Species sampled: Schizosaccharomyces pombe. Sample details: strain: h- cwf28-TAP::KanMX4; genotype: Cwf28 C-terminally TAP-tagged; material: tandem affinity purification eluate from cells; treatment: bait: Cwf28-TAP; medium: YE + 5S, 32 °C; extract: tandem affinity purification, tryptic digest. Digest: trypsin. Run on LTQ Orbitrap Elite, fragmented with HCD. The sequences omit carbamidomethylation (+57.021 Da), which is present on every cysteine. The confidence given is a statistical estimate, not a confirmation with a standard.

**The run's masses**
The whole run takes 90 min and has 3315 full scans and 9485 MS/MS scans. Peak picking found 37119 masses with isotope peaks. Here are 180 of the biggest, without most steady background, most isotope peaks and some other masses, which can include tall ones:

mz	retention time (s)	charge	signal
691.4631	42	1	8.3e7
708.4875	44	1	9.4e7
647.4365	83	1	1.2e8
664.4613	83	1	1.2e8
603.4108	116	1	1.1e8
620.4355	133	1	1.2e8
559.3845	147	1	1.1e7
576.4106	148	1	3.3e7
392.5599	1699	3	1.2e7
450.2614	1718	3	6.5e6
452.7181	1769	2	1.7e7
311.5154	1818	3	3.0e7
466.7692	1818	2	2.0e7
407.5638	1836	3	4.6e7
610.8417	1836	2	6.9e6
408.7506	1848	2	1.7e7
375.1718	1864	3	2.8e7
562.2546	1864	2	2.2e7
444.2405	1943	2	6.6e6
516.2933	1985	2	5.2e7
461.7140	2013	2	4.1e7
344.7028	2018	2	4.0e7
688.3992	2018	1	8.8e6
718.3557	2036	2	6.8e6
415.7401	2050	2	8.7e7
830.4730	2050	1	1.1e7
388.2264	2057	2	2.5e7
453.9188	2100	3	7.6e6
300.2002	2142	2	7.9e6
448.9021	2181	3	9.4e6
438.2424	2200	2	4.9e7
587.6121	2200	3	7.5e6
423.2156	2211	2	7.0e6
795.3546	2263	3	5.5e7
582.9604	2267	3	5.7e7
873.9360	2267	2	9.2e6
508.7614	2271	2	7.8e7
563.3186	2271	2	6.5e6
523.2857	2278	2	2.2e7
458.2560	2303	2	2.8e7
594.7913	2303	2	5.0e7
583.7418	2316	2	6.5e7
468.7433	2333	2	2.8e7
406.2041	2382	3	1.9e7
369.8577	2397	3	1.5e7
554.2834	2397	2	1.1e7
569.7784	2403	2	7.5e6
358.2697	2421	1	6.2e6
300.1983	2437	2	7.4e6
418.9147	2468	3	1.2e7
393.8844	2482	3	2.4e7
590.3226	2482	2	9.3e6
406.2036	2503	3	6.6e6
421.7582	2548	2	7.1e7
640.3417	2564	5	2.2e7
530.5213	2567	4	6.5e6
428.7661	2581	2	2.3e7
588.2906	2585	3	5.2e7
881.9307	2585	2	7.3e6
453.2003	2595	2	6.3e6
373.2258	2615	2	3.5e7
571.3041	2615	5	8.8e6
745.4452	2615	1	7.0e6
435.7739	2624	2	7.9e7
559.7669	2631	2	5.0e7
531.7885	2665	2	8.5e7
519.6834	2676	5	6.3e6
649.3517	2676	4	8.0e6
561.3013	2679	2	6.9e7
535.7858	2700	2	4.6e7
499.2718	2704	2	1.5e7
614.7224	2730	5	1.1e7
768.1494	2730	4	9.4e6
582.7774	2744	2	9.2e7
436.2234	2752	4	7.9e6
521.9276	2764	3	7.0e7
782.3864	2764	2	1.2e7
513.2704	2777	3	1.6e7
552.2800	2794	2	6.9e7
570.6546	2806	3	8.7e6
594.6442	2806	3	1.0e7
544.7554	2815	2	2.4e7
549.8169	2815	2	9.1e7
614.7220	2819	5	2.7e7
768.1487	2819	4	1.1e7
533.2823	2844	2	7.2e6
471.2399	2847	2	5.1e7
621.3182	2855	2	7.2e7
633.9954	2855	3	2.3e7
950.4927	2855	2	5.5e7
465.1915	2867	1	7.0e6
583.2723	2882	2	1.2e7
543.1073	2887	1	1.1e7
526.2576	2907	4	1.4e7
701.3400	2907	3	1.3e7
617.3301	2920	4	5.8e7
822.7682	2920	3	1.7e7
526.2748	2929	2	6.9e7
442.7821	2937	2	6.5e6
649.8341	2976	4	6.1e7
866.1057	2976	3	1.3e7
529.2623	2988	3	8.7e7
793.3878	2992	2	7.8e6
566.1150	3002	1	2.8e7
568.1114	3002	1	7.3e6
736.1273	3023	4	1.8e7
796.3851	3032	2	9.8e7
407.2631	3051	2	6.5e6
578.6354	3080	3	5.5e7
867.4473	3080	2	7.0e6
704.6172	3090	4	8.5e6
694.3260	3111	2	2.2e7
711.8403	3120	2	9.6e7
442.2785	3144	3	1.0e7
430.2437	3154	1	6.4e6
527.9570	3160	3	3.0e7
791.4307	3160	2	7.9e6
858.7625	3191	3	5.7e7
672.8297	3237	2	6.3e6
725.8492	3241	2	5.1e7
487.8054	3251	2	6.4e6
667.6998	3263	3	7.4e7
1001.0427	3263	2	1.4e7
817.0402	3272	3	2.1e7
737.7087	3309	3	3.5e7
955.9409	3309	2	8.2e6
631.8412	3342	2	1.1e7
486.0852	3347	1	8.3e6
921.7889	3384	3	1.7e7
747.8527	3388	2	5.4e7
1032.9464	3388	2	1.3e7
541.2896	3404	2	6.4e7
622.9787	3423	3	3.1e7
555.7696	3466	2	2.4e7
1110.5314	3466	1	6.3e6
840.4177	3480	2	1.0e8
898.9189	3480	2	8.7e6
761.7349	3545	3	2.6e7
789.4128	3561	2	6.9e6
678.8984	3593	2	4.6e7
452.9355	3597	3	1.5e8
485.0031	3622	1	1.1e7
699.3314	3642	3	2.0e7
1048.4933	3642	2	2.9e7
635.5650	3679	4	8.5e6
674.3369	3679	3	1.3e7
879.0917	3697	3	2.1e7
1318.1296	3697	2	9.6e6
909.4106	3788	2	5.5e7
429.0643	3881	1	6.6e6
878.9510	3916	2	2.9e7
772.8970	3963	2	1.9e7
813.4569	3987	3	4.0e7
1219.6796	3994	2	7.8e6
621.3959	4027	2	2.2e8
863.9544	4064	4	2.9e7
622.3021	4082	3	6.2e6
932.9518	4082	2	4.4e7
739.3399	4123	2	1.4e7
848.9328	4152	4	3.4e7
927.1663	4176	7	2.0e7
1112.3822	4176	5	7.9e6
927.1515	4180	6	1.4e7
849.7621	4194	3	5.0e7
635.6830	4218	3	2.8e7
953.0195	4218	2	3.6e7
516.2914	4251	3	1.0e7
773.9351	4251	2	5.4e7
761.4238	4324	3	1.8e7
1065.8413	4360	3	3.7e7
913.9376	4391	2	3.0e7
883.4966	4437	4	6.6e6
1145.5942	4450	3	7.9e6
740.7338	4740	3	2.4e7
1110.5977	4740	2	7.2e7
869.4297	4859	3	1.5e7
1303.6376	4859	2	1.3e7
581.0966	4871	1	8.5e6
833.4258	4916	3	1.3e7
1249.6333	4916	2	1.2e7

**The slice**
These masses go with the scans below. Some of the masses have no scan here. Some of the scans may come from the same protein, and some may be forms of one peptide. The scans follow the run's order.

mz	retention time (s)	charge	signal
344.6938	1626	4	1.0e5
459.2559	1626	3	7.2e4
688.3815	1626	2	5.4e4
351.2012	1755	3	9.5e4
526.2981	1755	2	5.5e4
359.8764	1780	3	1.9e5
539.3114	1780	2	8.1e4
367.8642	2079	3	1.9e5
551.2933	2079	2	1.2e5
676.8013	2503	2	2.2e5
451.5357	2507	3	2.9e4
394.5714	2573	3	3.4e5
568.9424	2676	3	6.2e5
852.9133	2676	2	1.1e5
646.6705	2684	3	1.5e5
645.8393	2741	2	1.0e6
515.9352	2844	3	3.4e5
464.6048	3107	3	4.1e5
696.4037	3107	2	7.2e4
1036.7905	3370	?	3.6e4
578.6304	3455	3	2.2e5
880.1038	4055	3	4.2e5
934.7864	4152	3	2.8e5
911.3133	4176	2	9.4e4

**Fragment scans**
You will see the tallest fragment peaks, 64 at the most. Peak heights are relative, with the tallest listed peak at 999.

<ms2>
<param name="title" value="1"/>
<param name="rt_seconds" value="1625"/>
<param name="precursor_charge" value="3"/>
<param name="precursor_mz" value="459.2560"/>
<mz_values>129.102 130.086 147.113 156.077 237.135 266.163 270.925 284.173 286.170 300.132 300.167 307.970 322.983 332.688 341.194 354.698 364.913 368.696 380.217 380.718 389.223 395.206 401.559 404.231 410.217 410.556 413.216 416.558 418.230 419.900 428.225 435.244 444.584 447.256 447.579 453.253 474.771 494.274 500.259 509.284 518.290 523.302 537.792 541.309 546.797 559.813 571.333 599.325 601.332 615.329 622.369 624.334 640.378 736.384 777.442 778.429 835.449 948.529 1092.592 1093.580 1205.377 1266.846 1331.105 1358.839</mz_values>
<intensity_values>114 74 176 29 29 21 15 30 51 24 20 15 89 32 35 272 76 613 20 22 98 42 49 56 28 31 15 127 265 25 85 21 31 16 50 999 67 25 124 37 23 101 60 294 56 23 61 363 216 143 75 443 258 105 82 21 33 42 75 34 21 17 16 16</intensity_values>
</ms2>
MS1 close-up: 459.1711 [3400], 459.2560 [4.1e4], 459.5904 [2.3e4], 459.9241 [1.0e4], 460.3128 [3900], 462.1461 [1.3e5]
Ion assignments: 147.11 = y1 +K, 284.17 = y2 +H, 341.19 = y3 +G, 428.23 = y4 +S, 541.31 = y5 +L, 640.38 = y6 +V, 777.44 = y7 +H, 389.22 = y7 2+, 559.81 = y10 2+ +QNV, 500.26 = b4, 599.33 = b5 +V, 300.17 = b5 2+, 736.38 = b6 +H, 368.70 = b6 2+, 835.45 = b7 +V, 418.23 = b7 2+, 948.53 = b8 +L, 474.77 = b8 2+, 518.29 = b9 2+ +S, 1092.59 = b10 +G, 546.80 = b10 2+, 615.33 = b11 2+ +H, 129.10 = y1-H2O, 130.09 = y1-NH3, 266.16 = y2-H2O, 410.22 = y4-H2O, 523.30 = y5-H2O, 622.37 = y6-H2O, 380.22 = y7-H2O 2+, 509.28 = b9-H2O 2+, 537.79 = b10-H2O 2+, 571.33 = a5, 453.25 = p-H2O 3+, 237.14 = internal-VH, 395.21 = internal-LSGH
Possible sequences: {"TRQNVHVLSGHK": "very high"}
Protein: Pre-mRNA-splicing factor prp5 (prp5, O13615)

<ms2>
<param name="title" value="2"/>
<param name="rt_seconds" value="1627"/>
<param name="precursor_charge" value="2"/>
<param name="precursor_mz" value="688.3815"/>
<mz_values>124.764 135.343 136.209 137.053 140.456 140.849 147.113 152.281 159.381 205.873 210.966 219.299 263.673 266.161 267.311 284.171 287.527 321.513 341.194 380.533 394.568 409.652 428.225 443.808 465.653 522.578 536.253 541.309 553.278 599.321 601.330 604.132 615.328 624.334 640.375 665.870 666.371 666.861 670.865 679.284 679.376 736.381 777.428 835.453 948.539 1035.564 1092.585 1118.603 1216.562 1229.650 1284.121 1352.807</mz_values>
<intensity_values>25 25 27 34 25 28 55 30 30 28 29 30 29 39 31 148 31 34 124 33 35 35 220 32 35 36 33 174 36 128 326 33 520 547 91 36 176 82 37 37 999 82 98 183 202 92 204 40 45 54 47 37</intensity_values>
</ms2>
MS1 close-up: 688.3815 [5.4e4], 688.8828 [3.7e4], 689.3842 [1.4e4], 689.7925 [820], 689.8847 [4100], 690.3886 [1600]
The same neutral mass as scan 1, at another charge and at about the same time. Recurring here: that scan's b11 2+, y1, y2, y3, y4, y5, y6 and y7.
Ion assignments: 147.11 = y1 +K, 284.17 = y2 +H, 341.19 = y3 +G, 428.23 = y4 +S, 541.31 = y5 +L, 640.38 = y6 +V, 777.43 = y7 +H, 1118.60 = y10 +QNV, 599.32 = b5, 736.38 = b6 +H, 835.45 = b7 +V, 948.54 = b8 +L, 1035.56 = b9 +S, 1092.59 = b10 +G, 1229.65 = b11 +H, 615.33 = b11 2+, 266.16 = y2-H2O, 679.38 = p-H2O 2+
Possible sequences: {"TRQNVHVLSGHK": "very high"}
Protein: Pre-mRNA-splicing factor prp5 (prp5, O13615)

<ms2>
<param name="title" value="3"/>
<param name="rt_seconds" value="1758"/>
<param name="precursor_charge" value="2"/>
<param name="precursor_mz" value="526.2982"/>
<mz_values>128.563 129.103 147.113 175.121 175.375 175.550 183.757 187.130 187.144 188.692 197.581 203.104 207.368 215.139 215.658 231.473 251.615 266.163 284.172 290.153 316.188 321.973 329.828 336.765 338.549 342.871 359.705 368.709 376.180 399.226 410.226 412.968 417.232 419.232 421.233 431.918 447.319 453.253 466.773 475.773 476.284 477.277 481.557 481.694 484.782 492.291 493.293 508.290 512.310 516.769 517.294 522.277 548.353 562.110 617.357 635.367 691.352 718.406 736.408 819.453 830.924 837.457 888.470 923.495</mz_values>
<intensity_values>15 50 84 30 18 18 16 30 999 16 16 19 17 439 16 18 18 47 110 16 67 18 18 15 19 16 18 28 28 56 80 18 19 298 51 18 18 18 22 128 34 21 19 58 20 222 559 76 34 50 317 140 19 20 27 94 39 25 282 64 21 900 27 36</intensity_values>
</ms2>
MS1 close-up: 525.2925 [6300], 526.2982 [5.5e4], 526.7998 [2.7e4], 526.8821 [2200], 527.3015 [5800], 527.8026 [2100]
Ion assignments: 147.11 = y1 +K, 284.17 = y2 +H, 421.23 = y3 +H, 522.28 = y4 +T, 635.37 = y5 +L, 736.41 = y6 +T, 368.71 = y6 2+, 837.46 = y7 +T, 419.23 = y7 2+, 475.77 = y8 2+ +L, 215.14 = b2 +TL, 316.19 = b3 +T, 417.23 = b4 +T, 453.25 = b8 2+, 129.10 = y1-H2O, 266.16 = y2-H2O, 617.36 = y5-H2O, 718.41 = y6-H2O, 359.71 = y6-H2O 2+, 819.45 = y7-H2O, 410.23 = y7-H2O 2+, 466.77 = y8-H2O 2+, 399.23 = b4-H2O, 512.31 = b5-H2O, 187.14 = a2, 517.29 = p-H2O 2+, 203.10 = internal-TT
Possible sequences: {"TLTTLTHHK": "very high"}
Protein: Pre-mRNA-splicing factor prp5 (prp5, O13615)

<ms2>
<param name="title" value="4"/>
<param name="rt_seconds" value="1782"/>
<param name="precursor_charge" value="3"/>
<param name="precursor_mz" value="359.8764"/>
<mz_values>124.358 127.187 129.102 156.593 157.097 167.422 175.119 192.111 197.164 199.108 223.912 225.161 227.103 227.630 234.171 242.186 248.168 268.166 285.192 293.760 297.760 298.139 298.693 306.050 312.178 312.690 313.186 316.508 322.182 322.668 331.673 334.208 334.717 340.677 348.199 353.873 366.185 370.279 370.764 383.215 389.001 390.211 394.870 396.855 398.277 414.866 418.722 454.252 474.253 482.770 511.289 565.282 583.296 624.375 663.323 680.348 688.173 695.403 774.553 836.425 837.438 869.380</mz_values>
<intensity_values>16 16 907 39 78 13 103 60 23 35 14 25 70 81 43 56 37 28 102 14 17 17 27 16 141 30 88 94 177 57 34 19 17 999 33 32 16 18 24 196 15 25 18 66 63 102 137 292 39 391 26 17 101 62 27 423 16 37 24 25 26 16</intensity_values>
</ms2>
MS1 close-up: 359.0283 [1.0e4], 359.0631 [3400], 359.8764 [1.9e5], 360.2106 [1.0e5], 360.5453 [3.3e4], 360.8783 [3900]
Ion assignments: 175.12 = y1 +R, 312.18 = y2 +H, 156.59 = y2 2+, 383.22 = y3 +A, 192.11 = y3 2+, 454.25 = y4 +A, 227.63 = y4 2+, 583.30 = y5 +E, 680.35 = y6 +P, 340.68 = y6 2+, 390.21 = y7 2+ +V, 418.72 = y8 2+ +G, 482.77 = y9 2+ +K, 322.18 = y9 3+, 242.19 = b2 +IK, 398.28 = b4 +GV, 248.17 = b5 2+ +P, 624.38 = b6 +E, 312.69 = b6 2+, 695.40 = b7 +A, 366.19 = y3-NH3, 565.28 = y5-H2O, 663.32 = y6-NH3, 331.67 = y6-H2O 2+, 474.25 = y9-NH3 2+, 225.16 = b2-NH3, 370.28 = a4, 353.87 = p-H2O 3+, 129.10 = internal-GV-CO, 157.10 = internal-GV, 199.11 = internal-PE-CO, 227.10 = internal-PE, 285.19 = internal-KGV, 298.14 = internal-PEA
Possible sequences: {"IKGVPEAAHR": "very high"}
Protein: Pre-mRNA-splicing factor prp5 (prp5, O13615)

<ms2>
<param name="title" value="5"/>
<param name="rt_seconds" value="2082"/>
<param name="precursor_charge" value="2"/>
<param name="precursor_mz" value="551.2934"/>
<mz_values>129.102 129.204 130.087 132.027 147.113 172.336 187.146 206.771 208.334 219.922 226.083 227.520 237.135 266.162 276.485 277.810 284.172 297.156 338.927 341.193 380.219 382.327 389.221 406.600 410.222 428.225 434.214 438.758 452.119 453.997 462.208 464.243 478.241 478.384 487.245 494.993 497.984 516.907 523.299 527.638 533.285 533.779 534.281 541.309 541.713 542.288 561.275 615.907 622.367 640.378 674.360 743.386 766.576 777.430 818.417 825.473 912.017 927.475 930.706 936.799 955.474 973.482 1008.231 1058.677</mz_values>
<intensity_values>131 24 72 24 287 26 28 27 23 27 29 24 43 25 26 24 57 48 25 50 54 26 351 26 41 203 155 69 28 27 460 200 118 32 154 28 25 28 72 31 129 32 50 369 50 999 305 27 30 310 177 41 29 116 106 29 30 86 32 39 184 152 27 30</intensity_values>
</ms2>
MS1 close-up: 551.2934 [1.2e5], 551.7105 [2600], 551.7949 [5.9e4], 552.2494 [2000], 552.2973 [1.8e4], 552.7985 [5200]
Against scan 1, this peptide measures about 274.17 Da lighter. Shared peaks include that scan's y1, y2, y3, y4, y5, y6, y7 and y7 2+. Moved by the same mass: that scan's b4 to 226.08 (b2 here), b6 to 462.21 (b4 here), b7 to 561.28 (b5 here), b8 to 674.36 (b6 here), b10 to 818.42 (b8 here).
Ion assignments: 147.11 = y1 +K, 284.17 = y2 +H, 341.19 = y3 +G, 428.23 = y4 +S, 541.31 = y5 +L, 640.38 = y6 +V, 777.43 = y7 +H, 389.22 = y7 2+, 438.76 = y8 2+ +V, 226.08 = b2 +[Gln->pyro-Glu]-QN, 462.21 = b4 +VH, 561.28 = b5 +V, 674.36 = b6 +L, 818.42 = b8 +SG, 955.47 = b9 +H, 478.24 = b9 2+, 129.10 = y1-H2O, 130.09 = y1-NH3, 266.16 = y2-H2O, 523.30 = y5-H2O, 622.37 = y6-H2O, 380.22 = y7-H2O 2+, 743.39 = b7-H2O, 297.16 = a3, 434.21 = a4, 533.29 = a5, 927.48 = a9, 542.29 = p-H2O 2+, 237.14 = internal-VH
Possible sequences: {"[Gln->pyro-Glu]-QNVHVLSGHK": "very high"}
Protein: Pre-mRNA-splicing factor prp5 (prp5, O13615)

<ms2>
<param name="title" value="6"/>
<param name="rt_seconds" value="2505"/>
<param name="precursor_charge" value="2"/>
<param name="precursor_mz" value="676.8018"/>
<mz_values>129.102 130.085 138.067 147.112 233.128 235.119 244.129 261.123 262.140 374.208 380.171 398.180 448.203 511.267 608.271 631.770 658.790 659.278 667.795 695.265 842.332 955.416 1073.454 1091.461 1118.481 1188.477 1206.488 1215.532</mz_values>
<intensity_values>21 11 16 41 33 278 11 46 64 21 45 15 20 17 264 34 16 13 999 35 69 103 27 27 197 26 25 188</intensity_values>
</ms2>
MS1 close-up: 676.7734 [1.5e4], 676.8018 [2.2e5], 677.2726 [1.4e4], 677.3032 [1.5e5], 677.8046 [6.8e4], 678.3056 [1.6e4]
Ion assignments: 147.11 = y1 +K, 262.14 = y2 +D, 448.20 = y4 +GE, 695.27 = y6 +SC, 842.33 = y7 +F, 955.42 = y8 +L, 1118.48 = y9 +Y, 1215.53 = y10 +P, 608.27 = y10 2+, 235.12 = b2 +HP, 398.18 = b3 +Y, 511.27 = b4 +L, 1091.46 = b9, 1206.49 = b10 +D, 129.10 = y1-H2O, 130.09 = y1-NH3, 244.13 = y2-H2O, 380.17 = b3-H2O, 1073.45 = b9-H2O, 1188.48 = b10-H2O, 667.80 = p-H2O 2+, 233.13 = internal-PY-CO, 261.12 = internal-PY, 374.21 = internal-PYL
Possible sequences: {"HPYLFSCGEDK": "very high"}
Protein: Pre-mRNA-splicing factor prp5 (prp5, O13615)

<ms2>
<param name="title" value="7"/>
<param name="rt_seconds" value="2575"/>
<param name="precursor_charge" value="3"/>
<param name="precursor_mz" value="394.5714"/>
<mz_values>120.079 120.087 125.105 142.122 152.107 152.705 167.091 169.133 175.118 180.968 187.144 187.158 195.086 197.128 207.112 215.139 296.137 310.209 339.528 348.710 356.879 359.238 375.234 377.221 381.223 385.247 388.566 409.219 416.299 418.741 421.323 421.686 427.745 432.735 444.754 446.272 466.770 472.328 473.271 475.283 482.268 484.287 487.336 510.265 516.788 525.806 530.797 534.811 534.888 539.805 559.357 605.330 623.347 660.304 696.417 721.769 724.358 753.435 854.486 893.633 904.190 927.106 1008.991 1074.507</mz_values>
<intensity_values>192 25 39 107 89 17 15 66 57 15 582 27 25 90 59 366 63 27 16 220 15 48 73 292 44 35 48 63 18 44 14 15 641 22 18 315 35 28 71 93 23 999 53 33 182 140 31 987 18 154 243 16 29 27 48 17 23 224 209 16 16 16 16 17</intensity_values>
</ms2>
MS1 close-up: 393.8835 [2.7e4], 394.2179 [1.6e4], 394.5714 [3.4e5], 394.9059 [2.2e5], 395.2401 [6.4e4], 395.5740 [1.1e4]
Ion assignments: 175.12 = y1 +R, 375.23 = y3 +TV, 446.27 = y4 +A, 559.36 = y5 +I, 696.42 = y6 +H, 348.71 = y6 2+, 753.44 = y7 +G, 377.22 = y7 2+, 854.49 = y8 +T, 427.75 = y8 2+, 484.29 = y9 2+ +L, 534.81 = y10 2+ +T, 356.88 = y10 3+, 215.14 = b2 +LT, 623.35 = b6, 418.74 = y8-H2O 2+, 475.28 = y9-H2O 2+, 525.81 = y10-H2O 2+, 197.13 = b2-H2O, 310.21 = b3-H2O, 187.14 = a2, 388.57 = p-H2O 3+, 167.09 = internal-GH-CO, 195.09 = internal-GH, 296.14 = internal-TGH, 385.25 = internal-IATV, 409.22 = internal-LTGH
Possible sequences: {"LTLTGHIATVR": "very high"}
Protein: Pre-mRNA-splicing factor prp5 (prp5, O13615)

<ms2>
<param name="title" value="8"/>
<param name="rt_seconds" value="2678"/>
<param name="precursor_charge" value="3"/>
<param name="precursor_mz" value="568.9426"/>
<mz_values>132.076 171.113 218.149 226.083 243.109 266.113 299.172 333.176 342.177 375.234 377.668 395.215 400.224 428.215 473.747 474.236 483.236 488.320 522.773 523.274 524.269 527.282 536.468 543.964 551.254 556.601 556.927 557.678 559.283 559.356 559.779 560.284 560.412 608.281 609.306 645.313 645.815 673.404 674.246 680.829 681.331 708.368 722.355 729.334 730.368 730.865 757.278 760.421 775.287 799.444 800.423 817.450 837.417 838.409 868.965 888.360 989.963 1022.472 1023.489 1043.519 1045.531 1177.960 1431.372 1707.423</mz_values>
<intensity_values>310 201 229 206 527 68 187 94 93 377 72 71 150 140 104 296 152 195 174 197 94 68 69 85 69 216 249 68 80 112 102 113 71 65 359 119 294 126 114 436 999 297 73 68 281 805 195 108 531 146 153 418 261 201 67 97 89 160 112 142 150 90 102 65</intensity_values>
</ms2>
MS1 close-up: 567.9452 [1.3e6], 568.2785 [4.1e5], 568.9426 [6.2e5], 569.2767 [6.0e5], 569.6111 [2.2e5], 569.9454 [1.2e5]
Ion assignments: 375.23 = y3 +TVR, 488.32 = y4 +L, 559.36 = y5 +A, 673.40 = y6 +N, 760.42 = y7 +S, 817.45 = y8 +G, 674.25 = b5, 775.29 = b6 +T, 888.36 = b7 +I, 799.44 = y8-H2O, 800.42 = y8-NH3, 400.22 = y8-H2O 2+, 757.28 = b6-H2O, 299.17 = internal-NAL
Possible sequences: {"HYEEDTIGSNALTVR": "very high"}
Protein: Pre-mRNA-splicing factor prp5 (prp5, O13615)

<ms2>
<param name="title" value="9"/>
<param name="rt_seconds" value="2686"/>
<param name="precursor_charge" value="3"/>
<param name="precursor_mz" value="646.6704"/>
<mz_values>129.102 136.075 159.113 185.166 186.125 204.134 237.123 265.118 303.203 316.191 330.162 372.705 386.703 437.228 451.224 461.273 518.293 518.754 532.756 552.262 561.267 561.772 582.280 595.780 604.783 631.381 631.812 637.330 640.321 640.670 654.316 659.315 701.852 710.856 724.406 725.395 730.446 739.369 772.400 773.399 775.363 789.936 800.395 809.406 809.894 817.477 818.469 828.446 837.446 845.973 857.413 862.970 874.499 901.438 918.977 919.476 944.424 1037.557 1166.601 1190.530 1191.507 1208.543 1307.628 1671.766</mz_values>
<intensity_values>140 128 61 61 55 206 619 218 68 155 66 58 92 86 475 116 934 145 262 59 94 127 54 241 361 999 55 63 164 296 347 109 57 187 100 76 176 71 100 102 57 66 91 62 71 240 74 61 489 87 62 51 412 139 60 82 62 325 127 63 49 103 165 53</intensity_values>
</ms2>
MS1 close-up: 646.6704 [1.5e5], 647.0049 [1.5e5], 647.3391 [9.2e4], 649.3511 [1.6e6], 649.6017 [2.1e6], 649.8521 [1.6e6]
Ion assignments: 204.13 = y2 +GK, 303.20 = y3 +V, 461.27 = y5 +GT, 518.29 = y6 +G, 631.38 = y7 +L, 316.19 = y7 2+, 730.45 = y8 +V, 817.48 = y9 +S, 874.50 = y10 +G, 1037.56 = y11 +Y, 1166.60 = y12 +E, 773.40 = y15 2+ +EHL, 837.45 = y16 2+ +K, 918.98 = y17 2+ +Y, 265.12 = b2 +TY, 659.32 = b5 +KEH, 330.16 = b5 2+, 772.40 = b6 +L, 386.70 = b6 2+, 901.44 = b7 +E, 451.22 = b7 2+, 532.76 = b8 2+ +Y, 561.27 = b9 2+ +G, 604.78 = b10 2+ +S, 1307.63 = b11 +V, 654.32 = b11 2+, 710.86 = b12 2+ +L, 739.37 = b13 2+ +G, 129.10 = y1-H2O, 186.13 = y2-H2O, 828.45 = y16-H2O 2+, 552.26 = b9-H2O 2+, 595.78 = b10-H2O 2+, 701.85 = b12-H2O 2+, 809.41 = b15-H2O 2+, 809.89 = b15-NH3 2+, 237.12 = a2, 640.67 = p-H2O 3+, 136.08 = Imm-Y, 561.77 = b9 2+ isotope, 919.48 = y17 2+ isotope
Possible sequences: {"TYKEHLEYGSVLGGTVGK": "very high"}
Protein: Pre-mRNA-splicing factor prp5 (prp5, O13615)

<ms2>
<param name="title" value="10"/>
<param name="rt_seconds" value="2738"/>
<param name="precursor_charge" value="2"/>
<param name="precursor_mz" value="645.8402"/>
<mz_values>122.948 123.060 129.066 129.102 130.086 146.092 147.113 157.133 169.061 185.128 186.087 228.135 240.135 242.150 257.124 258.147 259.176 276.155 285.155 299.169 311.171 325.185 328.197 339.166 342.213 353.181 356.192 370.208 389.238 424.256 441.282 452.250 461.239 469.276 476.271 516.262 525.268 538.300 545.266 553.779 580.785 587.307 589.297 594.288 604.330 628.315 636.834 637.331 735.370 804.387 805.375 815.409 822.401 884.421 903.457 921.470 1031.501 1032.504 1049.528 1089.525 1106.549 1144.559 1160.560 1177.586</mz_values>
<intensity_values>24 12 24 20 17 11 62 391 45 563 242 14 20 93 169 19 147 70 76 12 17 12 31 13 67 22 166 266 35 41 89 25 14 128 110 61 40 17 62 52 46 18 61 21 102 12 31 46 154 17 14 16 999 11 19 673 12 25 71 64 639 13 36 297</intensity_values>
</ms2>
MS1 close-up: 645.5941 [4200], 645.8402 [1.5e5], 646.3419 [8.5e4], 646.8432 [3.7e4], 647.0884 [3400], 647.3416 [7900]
Ion assignments: 147.11 = y1 +K, 276.16 = y2 +E, 389.24 = y3 +L, 476.27 = y4 +S, 604.33 = y5 +Q, 735.37 = y6 +M, 822.40 = y7 +S, 921.47 = y8 +V, 461.24 = y8 2+, 1049.53 = y9 +Q, 525.27 = y9 2+, 1106.55 = y10 +G, 553.78 = y10 2+, 1177.59 = y11 +A, 589.30 = y11 2+, 185.13 = b2 +IA, 242.15 = b3 +G, 370.21 = b4 +Q, 469.28 = b5 +V, 815.41 = b8 +SMQ, 1144.56 = b11 +SLE, 129.10 = y1-H2O, 130.09 = y1-NH3, 258.15 = y2-H2O, 587.31 = y5-NH3, 804.39 = y7-H2O, 805.38 = y7-NH3, 903.46 = y8-H2O, 1032.50 = y9-NH3, 516.26 = y9-H2O 2+, 1089.53 = y10-NH3, 545.27 = y10-NH3 2+, 1160.56 = y11-NH3, 580.79 = y11-NH3 2+, 353.18 = b4-NH3, 452.25 = b5-NH3, 538.30 = b6-H2O, 884.42 = b9-H2O, 157.13 = a2, 342.21 = a4, 441.28 = a5, 636.83 = p-H2O 2+, 637.33 = p-NH3 2+, 129.07 = internal-AG, 186.09 = internal-GQ, 228.14 = internal-QV, 257.12 = internal-AGQ, 285.16 = internal-GQV, 356.19 = internal-AGQV
Possible sequences: {"IAGQVSMQSLEK": "very high"}
Protein: Pre-mRNA-splicing factor prp5 (prp5, O13615)

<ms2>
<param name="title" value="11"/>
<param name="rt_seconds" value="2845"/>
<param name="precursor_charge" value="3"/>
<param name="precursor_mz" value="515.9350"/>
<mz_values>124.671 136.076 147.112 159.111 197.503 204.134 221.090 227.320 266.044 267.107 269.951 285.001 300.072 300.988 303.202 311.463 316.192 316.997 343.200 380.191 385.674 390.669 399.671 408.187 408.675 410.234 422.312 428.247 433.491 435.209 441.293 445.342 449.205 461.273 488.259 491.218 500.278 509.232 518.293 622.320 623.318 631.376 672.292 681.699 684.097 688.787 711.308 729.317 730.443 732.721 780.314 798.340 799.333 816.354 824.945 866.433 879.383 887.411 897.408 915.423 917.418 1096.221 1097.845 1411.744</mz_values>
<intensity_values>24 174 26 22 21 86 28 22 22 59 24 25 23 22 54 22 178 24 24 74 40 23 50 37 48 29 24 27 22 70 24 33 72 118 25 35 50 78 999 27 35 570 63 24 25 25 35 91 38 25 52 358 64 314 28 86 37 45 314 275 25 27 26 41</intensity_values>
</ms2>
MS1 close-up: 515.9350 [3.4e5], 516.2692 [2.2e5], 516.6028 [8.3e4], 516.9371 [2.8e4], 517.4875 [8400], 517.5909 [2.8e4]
Against scan 9, the neutral mass is about 392.21 Da lighter. Shared peaks include scan 9's y2, y3, y5, y6, y7, y7 2+ and y8. Shifted by that mass, divided by the ion's charge: that scan's b5 to 267.11 (b2 here), b6 to 380.19 (b3 here), b7 to 509.23 (b4 here), b10 2+ to 408.68 (b7 2+ here), b11 to 915.42 (b8 here).
Ion assignments: 147.11 = y1 +K, 204.13 = y2 +G, 303.20 = y3 +V, 461.27 = y5 +GT, 518.29 = y6 +G, 631.38 = y7 +L, 316.19 = y7 2+, 730.44 = y8 +V, 267.11 = b2 +EH, 380.19 = b3 +L, 509.23 = b4 +E, 672.29 = b5 +Y, 729.32 = b6 +G, 816.35 = b7 +S, 408.68 = b7 2+, 915.42 = b8 +V, 500.28 = y6-H2O, 491.22 = b4-H2O, 711.31 = b6-H2O, 798.34 = b7-H2O, 399.67 = b7-H2O 2+, 897.41 = b8-H2O, 449.21 = b8-H2O 2+, 221.09 = internal-YG, 136.08 = Imm-Y
Possible sequences: {"EHLEYGSVLGGTVGK": "very high"}
Protein: Pre-mRNA-splicing factor prp5 (prp5, O13615)

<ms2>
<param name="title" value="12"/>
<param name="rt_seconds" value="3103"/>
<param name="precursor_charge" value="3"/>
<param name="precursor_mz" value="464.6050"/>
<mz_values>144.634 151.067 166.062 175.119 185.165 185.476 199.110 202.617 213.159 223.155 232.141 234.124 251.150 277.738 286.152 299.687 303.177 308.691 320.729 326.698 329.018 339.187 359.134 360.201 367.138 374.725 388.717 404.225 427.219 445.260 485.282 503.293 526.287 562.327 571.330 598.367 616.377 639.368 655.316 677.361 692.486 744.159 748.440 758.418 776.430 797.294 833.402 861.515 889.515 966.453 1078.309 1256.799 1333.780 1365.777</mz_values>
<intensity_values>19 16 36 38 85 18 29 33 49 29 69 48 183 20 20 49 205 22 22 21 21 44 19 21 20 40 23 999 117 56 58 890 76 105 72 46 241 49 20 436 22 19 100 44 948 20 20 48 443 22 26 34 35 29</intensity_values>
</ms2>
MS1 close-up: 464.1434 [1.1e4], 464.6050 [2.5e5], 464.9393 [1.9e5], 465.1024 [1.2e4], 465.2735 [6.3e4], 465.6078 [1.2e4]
Ion assignments: 175.12 = y1 +R, 232.14 = y2 +G, 303.18 = y3 +A, 404.23 = y4 +T, 202.62 = y4 2+, 503.29 = y5 +V, 616.38 = y6 +L, 308.69 = y6 2+, 571.33 = y11 2+, 251.15 = b2 +LH, 677.36 = b6, 339.19 = b6 2+, 776.43 = b7 +V, 388.72 = b7 2+, 889.52 = b8 +L, 445.26 = b8 2+, 286.15 = y3-NH3, 485.28 = y5-H2O, 598.37 = y6-H2O, 299.69 = y6-H2O 2+, 758.42 = b7-H2O, 223.16 = a2, 748.44 = a7, 861.52 = a8, 185.17 = internal-VL-CO, 213.16 = internal-VL, 427.22 = internal-PTLD, 526.29 = internal-PTLDV, 639.37 = internal-PTLDVL
Possible sequences: {"LHPTLDVLVTAGR": "very high"}
Protein: Pre-mRNA-splicing factor prp5 (prp5, O13615)

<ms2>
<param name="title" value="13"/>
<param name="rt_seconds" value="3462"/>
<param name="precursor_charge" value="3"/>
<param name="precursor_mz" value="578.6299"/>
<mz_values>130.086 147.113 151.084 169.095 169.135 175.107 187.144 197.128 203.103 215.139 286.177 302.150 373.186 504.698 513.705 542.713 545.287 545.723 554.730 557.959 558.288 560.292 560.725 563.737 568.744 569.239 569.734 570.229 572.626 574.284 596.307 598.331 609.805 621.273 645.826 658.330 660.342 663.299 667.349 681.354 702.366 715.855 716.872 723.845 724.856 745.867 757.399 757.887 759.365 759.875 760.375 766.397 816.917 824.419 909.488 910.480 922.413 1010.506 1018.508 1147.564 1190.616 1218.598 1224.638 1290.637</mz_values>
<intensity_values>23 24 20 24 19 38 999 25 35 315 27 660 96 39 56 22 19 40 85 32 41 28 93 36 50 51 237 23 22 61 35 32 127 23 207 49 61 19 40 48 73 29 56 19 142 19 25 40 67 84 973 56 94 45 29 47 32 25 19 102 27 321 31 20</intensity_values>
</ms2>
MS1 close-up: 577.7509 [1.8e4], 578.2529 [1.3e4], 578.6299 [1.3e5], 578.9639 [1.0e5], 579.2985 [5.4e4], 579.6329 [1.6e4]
Ion assignments: 302.15 = y2 +PW, 373.19 = y3 +A, 922.41 = y7, 596.31 = y9 2+ +IR, 660.34 = y10 2+ +Q, 724.86 = y11 2+ +E, 760.38 = y12 2+ +A, 816.92 = y13 2+ +L, 215.14 = b2 +TL, 286.18 = b3 +A, 1224.64 = b10, 681.35 = b11 2+ +H, 716.87 = b12 2+ +A, 715.86 = y11-H2O 2+, 197.13 = b2-H2O, 187.14 = a2, 572.63 = p-H2O 3+, 169.10 = internal-AP, 621.27 = internal-PEWHA
Possible sequences: {"TLAEQIRPEWHAPW": "very high"}
Protein: Pre-mRNA-splicing factor prp5 (prp5, O13615)

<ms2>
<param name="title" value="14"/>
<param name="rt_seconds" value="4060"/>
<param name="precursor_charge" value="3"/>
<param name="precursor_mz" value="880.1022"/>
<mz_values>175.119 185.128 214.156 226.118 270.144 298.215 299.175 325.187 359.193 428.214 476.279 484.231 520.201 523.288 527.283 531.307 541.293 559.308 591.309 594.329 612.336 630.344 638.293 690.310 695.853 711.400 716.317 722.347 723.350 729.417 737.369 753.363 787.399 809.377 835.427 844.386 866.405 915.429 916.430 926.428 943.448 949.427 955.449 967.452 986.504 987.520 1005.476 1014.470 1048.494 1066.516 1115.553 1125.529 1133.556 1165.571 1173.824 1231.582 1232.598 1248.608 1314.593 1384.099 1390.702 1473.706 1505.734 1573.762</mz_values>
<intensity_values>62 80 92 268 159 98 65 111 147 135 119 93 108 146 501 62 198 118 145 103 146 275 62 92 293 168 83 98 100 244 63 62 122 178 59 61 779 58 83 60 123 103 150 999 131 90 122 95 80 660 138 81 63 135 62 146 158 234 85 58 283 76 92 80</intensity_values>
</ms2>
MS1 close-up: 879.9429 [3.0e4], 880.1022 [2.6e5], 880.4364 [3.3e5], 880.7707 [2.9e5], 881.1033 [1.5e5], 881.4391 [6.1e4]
Ion assignments: 175.12 = y1 +R, 476.28 = y4 +STI, 591.31 = y5 +D, 722.35 = y6 +M, 809.38 = y7 +S, 866.41 = y8 +G, 967.45 = y9 +T, 484.23 = y9 2+, 1066.52 = y10 +V, 1165.57 = y11 +V, 1390.70 = y13 +PQ, 695.85 = y13 2+, 1505.73 = y14 +D, 753.36 = y14 2+, 955.45 = y17 2+ +QEF, 359.19 = b4, 559.31 = b6 +SL, 630.34 = b7 +A, 729.42 = b8 +V, 986.50 = b10 +QE, 1248.61 = b12 +FD, 1473.71 = b14 +PQ, 949.43 = y9-H2O, 1048.49 = y10-H2O, 270.14 = b3-H2O, 428.21 = b5-H2O, 541.29 = b6-H2O, 612.34 = b7-H2O, 711.40 = b8-H2O, 1115.55 = b11-H2O, 1231.58 = b12-NH3, 185.13 = internal-LA, 226.12 = internal-PQ, 325.19 = internal-PQV, 520.20 = internal-QEFD
Possible sequences: {"STVASLAVQEFDPQVVTGSMDSTIR": "very high"}
Protein: Pre-mRNA-splicing factor prp5 (prp5, O13615)

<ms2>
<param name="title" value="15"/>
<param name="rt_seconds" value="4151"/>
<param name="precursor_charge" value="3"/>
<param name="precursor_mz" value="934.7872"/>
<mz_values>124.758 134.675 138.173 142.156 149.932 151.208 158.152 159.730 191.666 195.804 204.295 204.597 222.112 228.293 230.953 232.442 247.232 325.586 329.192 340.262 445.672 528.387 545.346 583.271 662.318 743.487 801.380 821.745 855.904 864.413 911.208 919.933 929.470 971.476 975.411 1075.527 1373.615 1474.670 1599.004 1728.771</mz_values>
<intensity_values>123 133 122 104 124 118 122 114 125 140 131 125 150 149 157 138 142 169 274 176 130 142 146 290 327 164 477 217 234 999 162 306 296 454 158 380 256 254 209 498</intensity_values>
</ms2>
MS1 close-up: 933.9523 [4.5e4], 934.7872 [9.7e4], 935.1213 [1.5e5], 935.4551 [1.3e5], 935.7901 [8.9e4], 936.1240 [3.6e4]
Ion assignments: 583.27 = y5, 801.38 = y7 +FA, 971.48 = y9 +GI, 1373.62 = y13, 864.41 = y17 2+, 662.32 = b5, 1075.53 = b9, 855.90 = y17-NH3 2+, 919.93 = y18-NH3 2+, 929.47 = b8-H2O
Possible sequences: {"YQELQSVVQPGSLDSEAGIFASSFDK": "low"}
Protein: Pre-mRNA-splicing factor prp5 (prp5, O13615), if the peptide is right

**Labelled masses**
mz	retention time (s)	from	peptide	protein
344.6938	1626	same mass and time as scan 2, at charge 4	TRQNVHVLSGHK	prp5
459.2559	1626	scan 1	TRQNVHVLSGHK	prp5
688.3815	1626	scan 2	TRQNVHVLSGHK	prp5
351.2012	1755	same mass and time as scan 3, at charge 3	TLTTLTHHK	prp5
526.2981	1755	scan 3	TLTTLTHHK	prp5
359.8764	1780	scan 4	IKGVPEAAHR	prp5
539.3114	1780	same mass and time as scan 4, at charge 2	IKGVPEAAHR	prp5
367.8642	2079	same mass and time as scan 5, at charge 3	[Gln->pyro-Glu]-QNVHVLSGHK	prp5
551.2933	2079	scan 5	[Gln->pyro-Glu]-QNVHVLSGHK	prp5
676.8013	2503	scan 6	HPYLFSCGEDK	prp5
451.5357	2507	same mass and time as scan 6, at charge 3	HPYLFSCGEDK	prp5
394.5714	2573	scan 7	LTLTGHIATVR	prp5
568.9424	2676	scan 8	HYEEDTIGSNALTVR	prp5
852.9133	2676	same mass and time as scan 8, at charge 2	HYEEDTIGSNALTVR	prp5
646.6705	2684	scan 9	TYKEHLEYGSVLGGTVGK	prp5
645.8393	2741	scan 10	IAGQVSMQSLEK	prp5
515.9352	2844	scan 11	EHLEYGSVLGGTVGK	prp5
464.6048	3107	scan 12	LHPTLDVLVTAGR	prp5
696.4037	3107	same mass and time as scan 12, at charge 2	LHPTLDVLVTAGR	prp5
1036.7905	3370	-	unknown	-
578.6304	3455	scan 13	TLAEQIRPEWHAPW	prp5
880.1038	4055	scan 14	STVASLAVQEFDPQVVTGSMDSTIR	prp5
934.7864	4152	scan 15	YQELQSVVQPGSLDSEAGIFASSFDK (uncertain)	prp5, if the peptide is right
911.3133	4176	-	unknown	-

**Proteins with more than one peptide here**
- Scans 1, 2, 3, 4, 5, 6, 7, 8, 9, 10, 11, 12, 13 and 14: 13 peptides of Pre-mRNA-splicing factor prp5 (prp5, O13615). These scans cover residues 49-66, 71-85, 106-127, 140-153, 199-209, 217-227, 255-267, 278-314 and 323-331 of its 473 residues. Scan 15 may belong here too.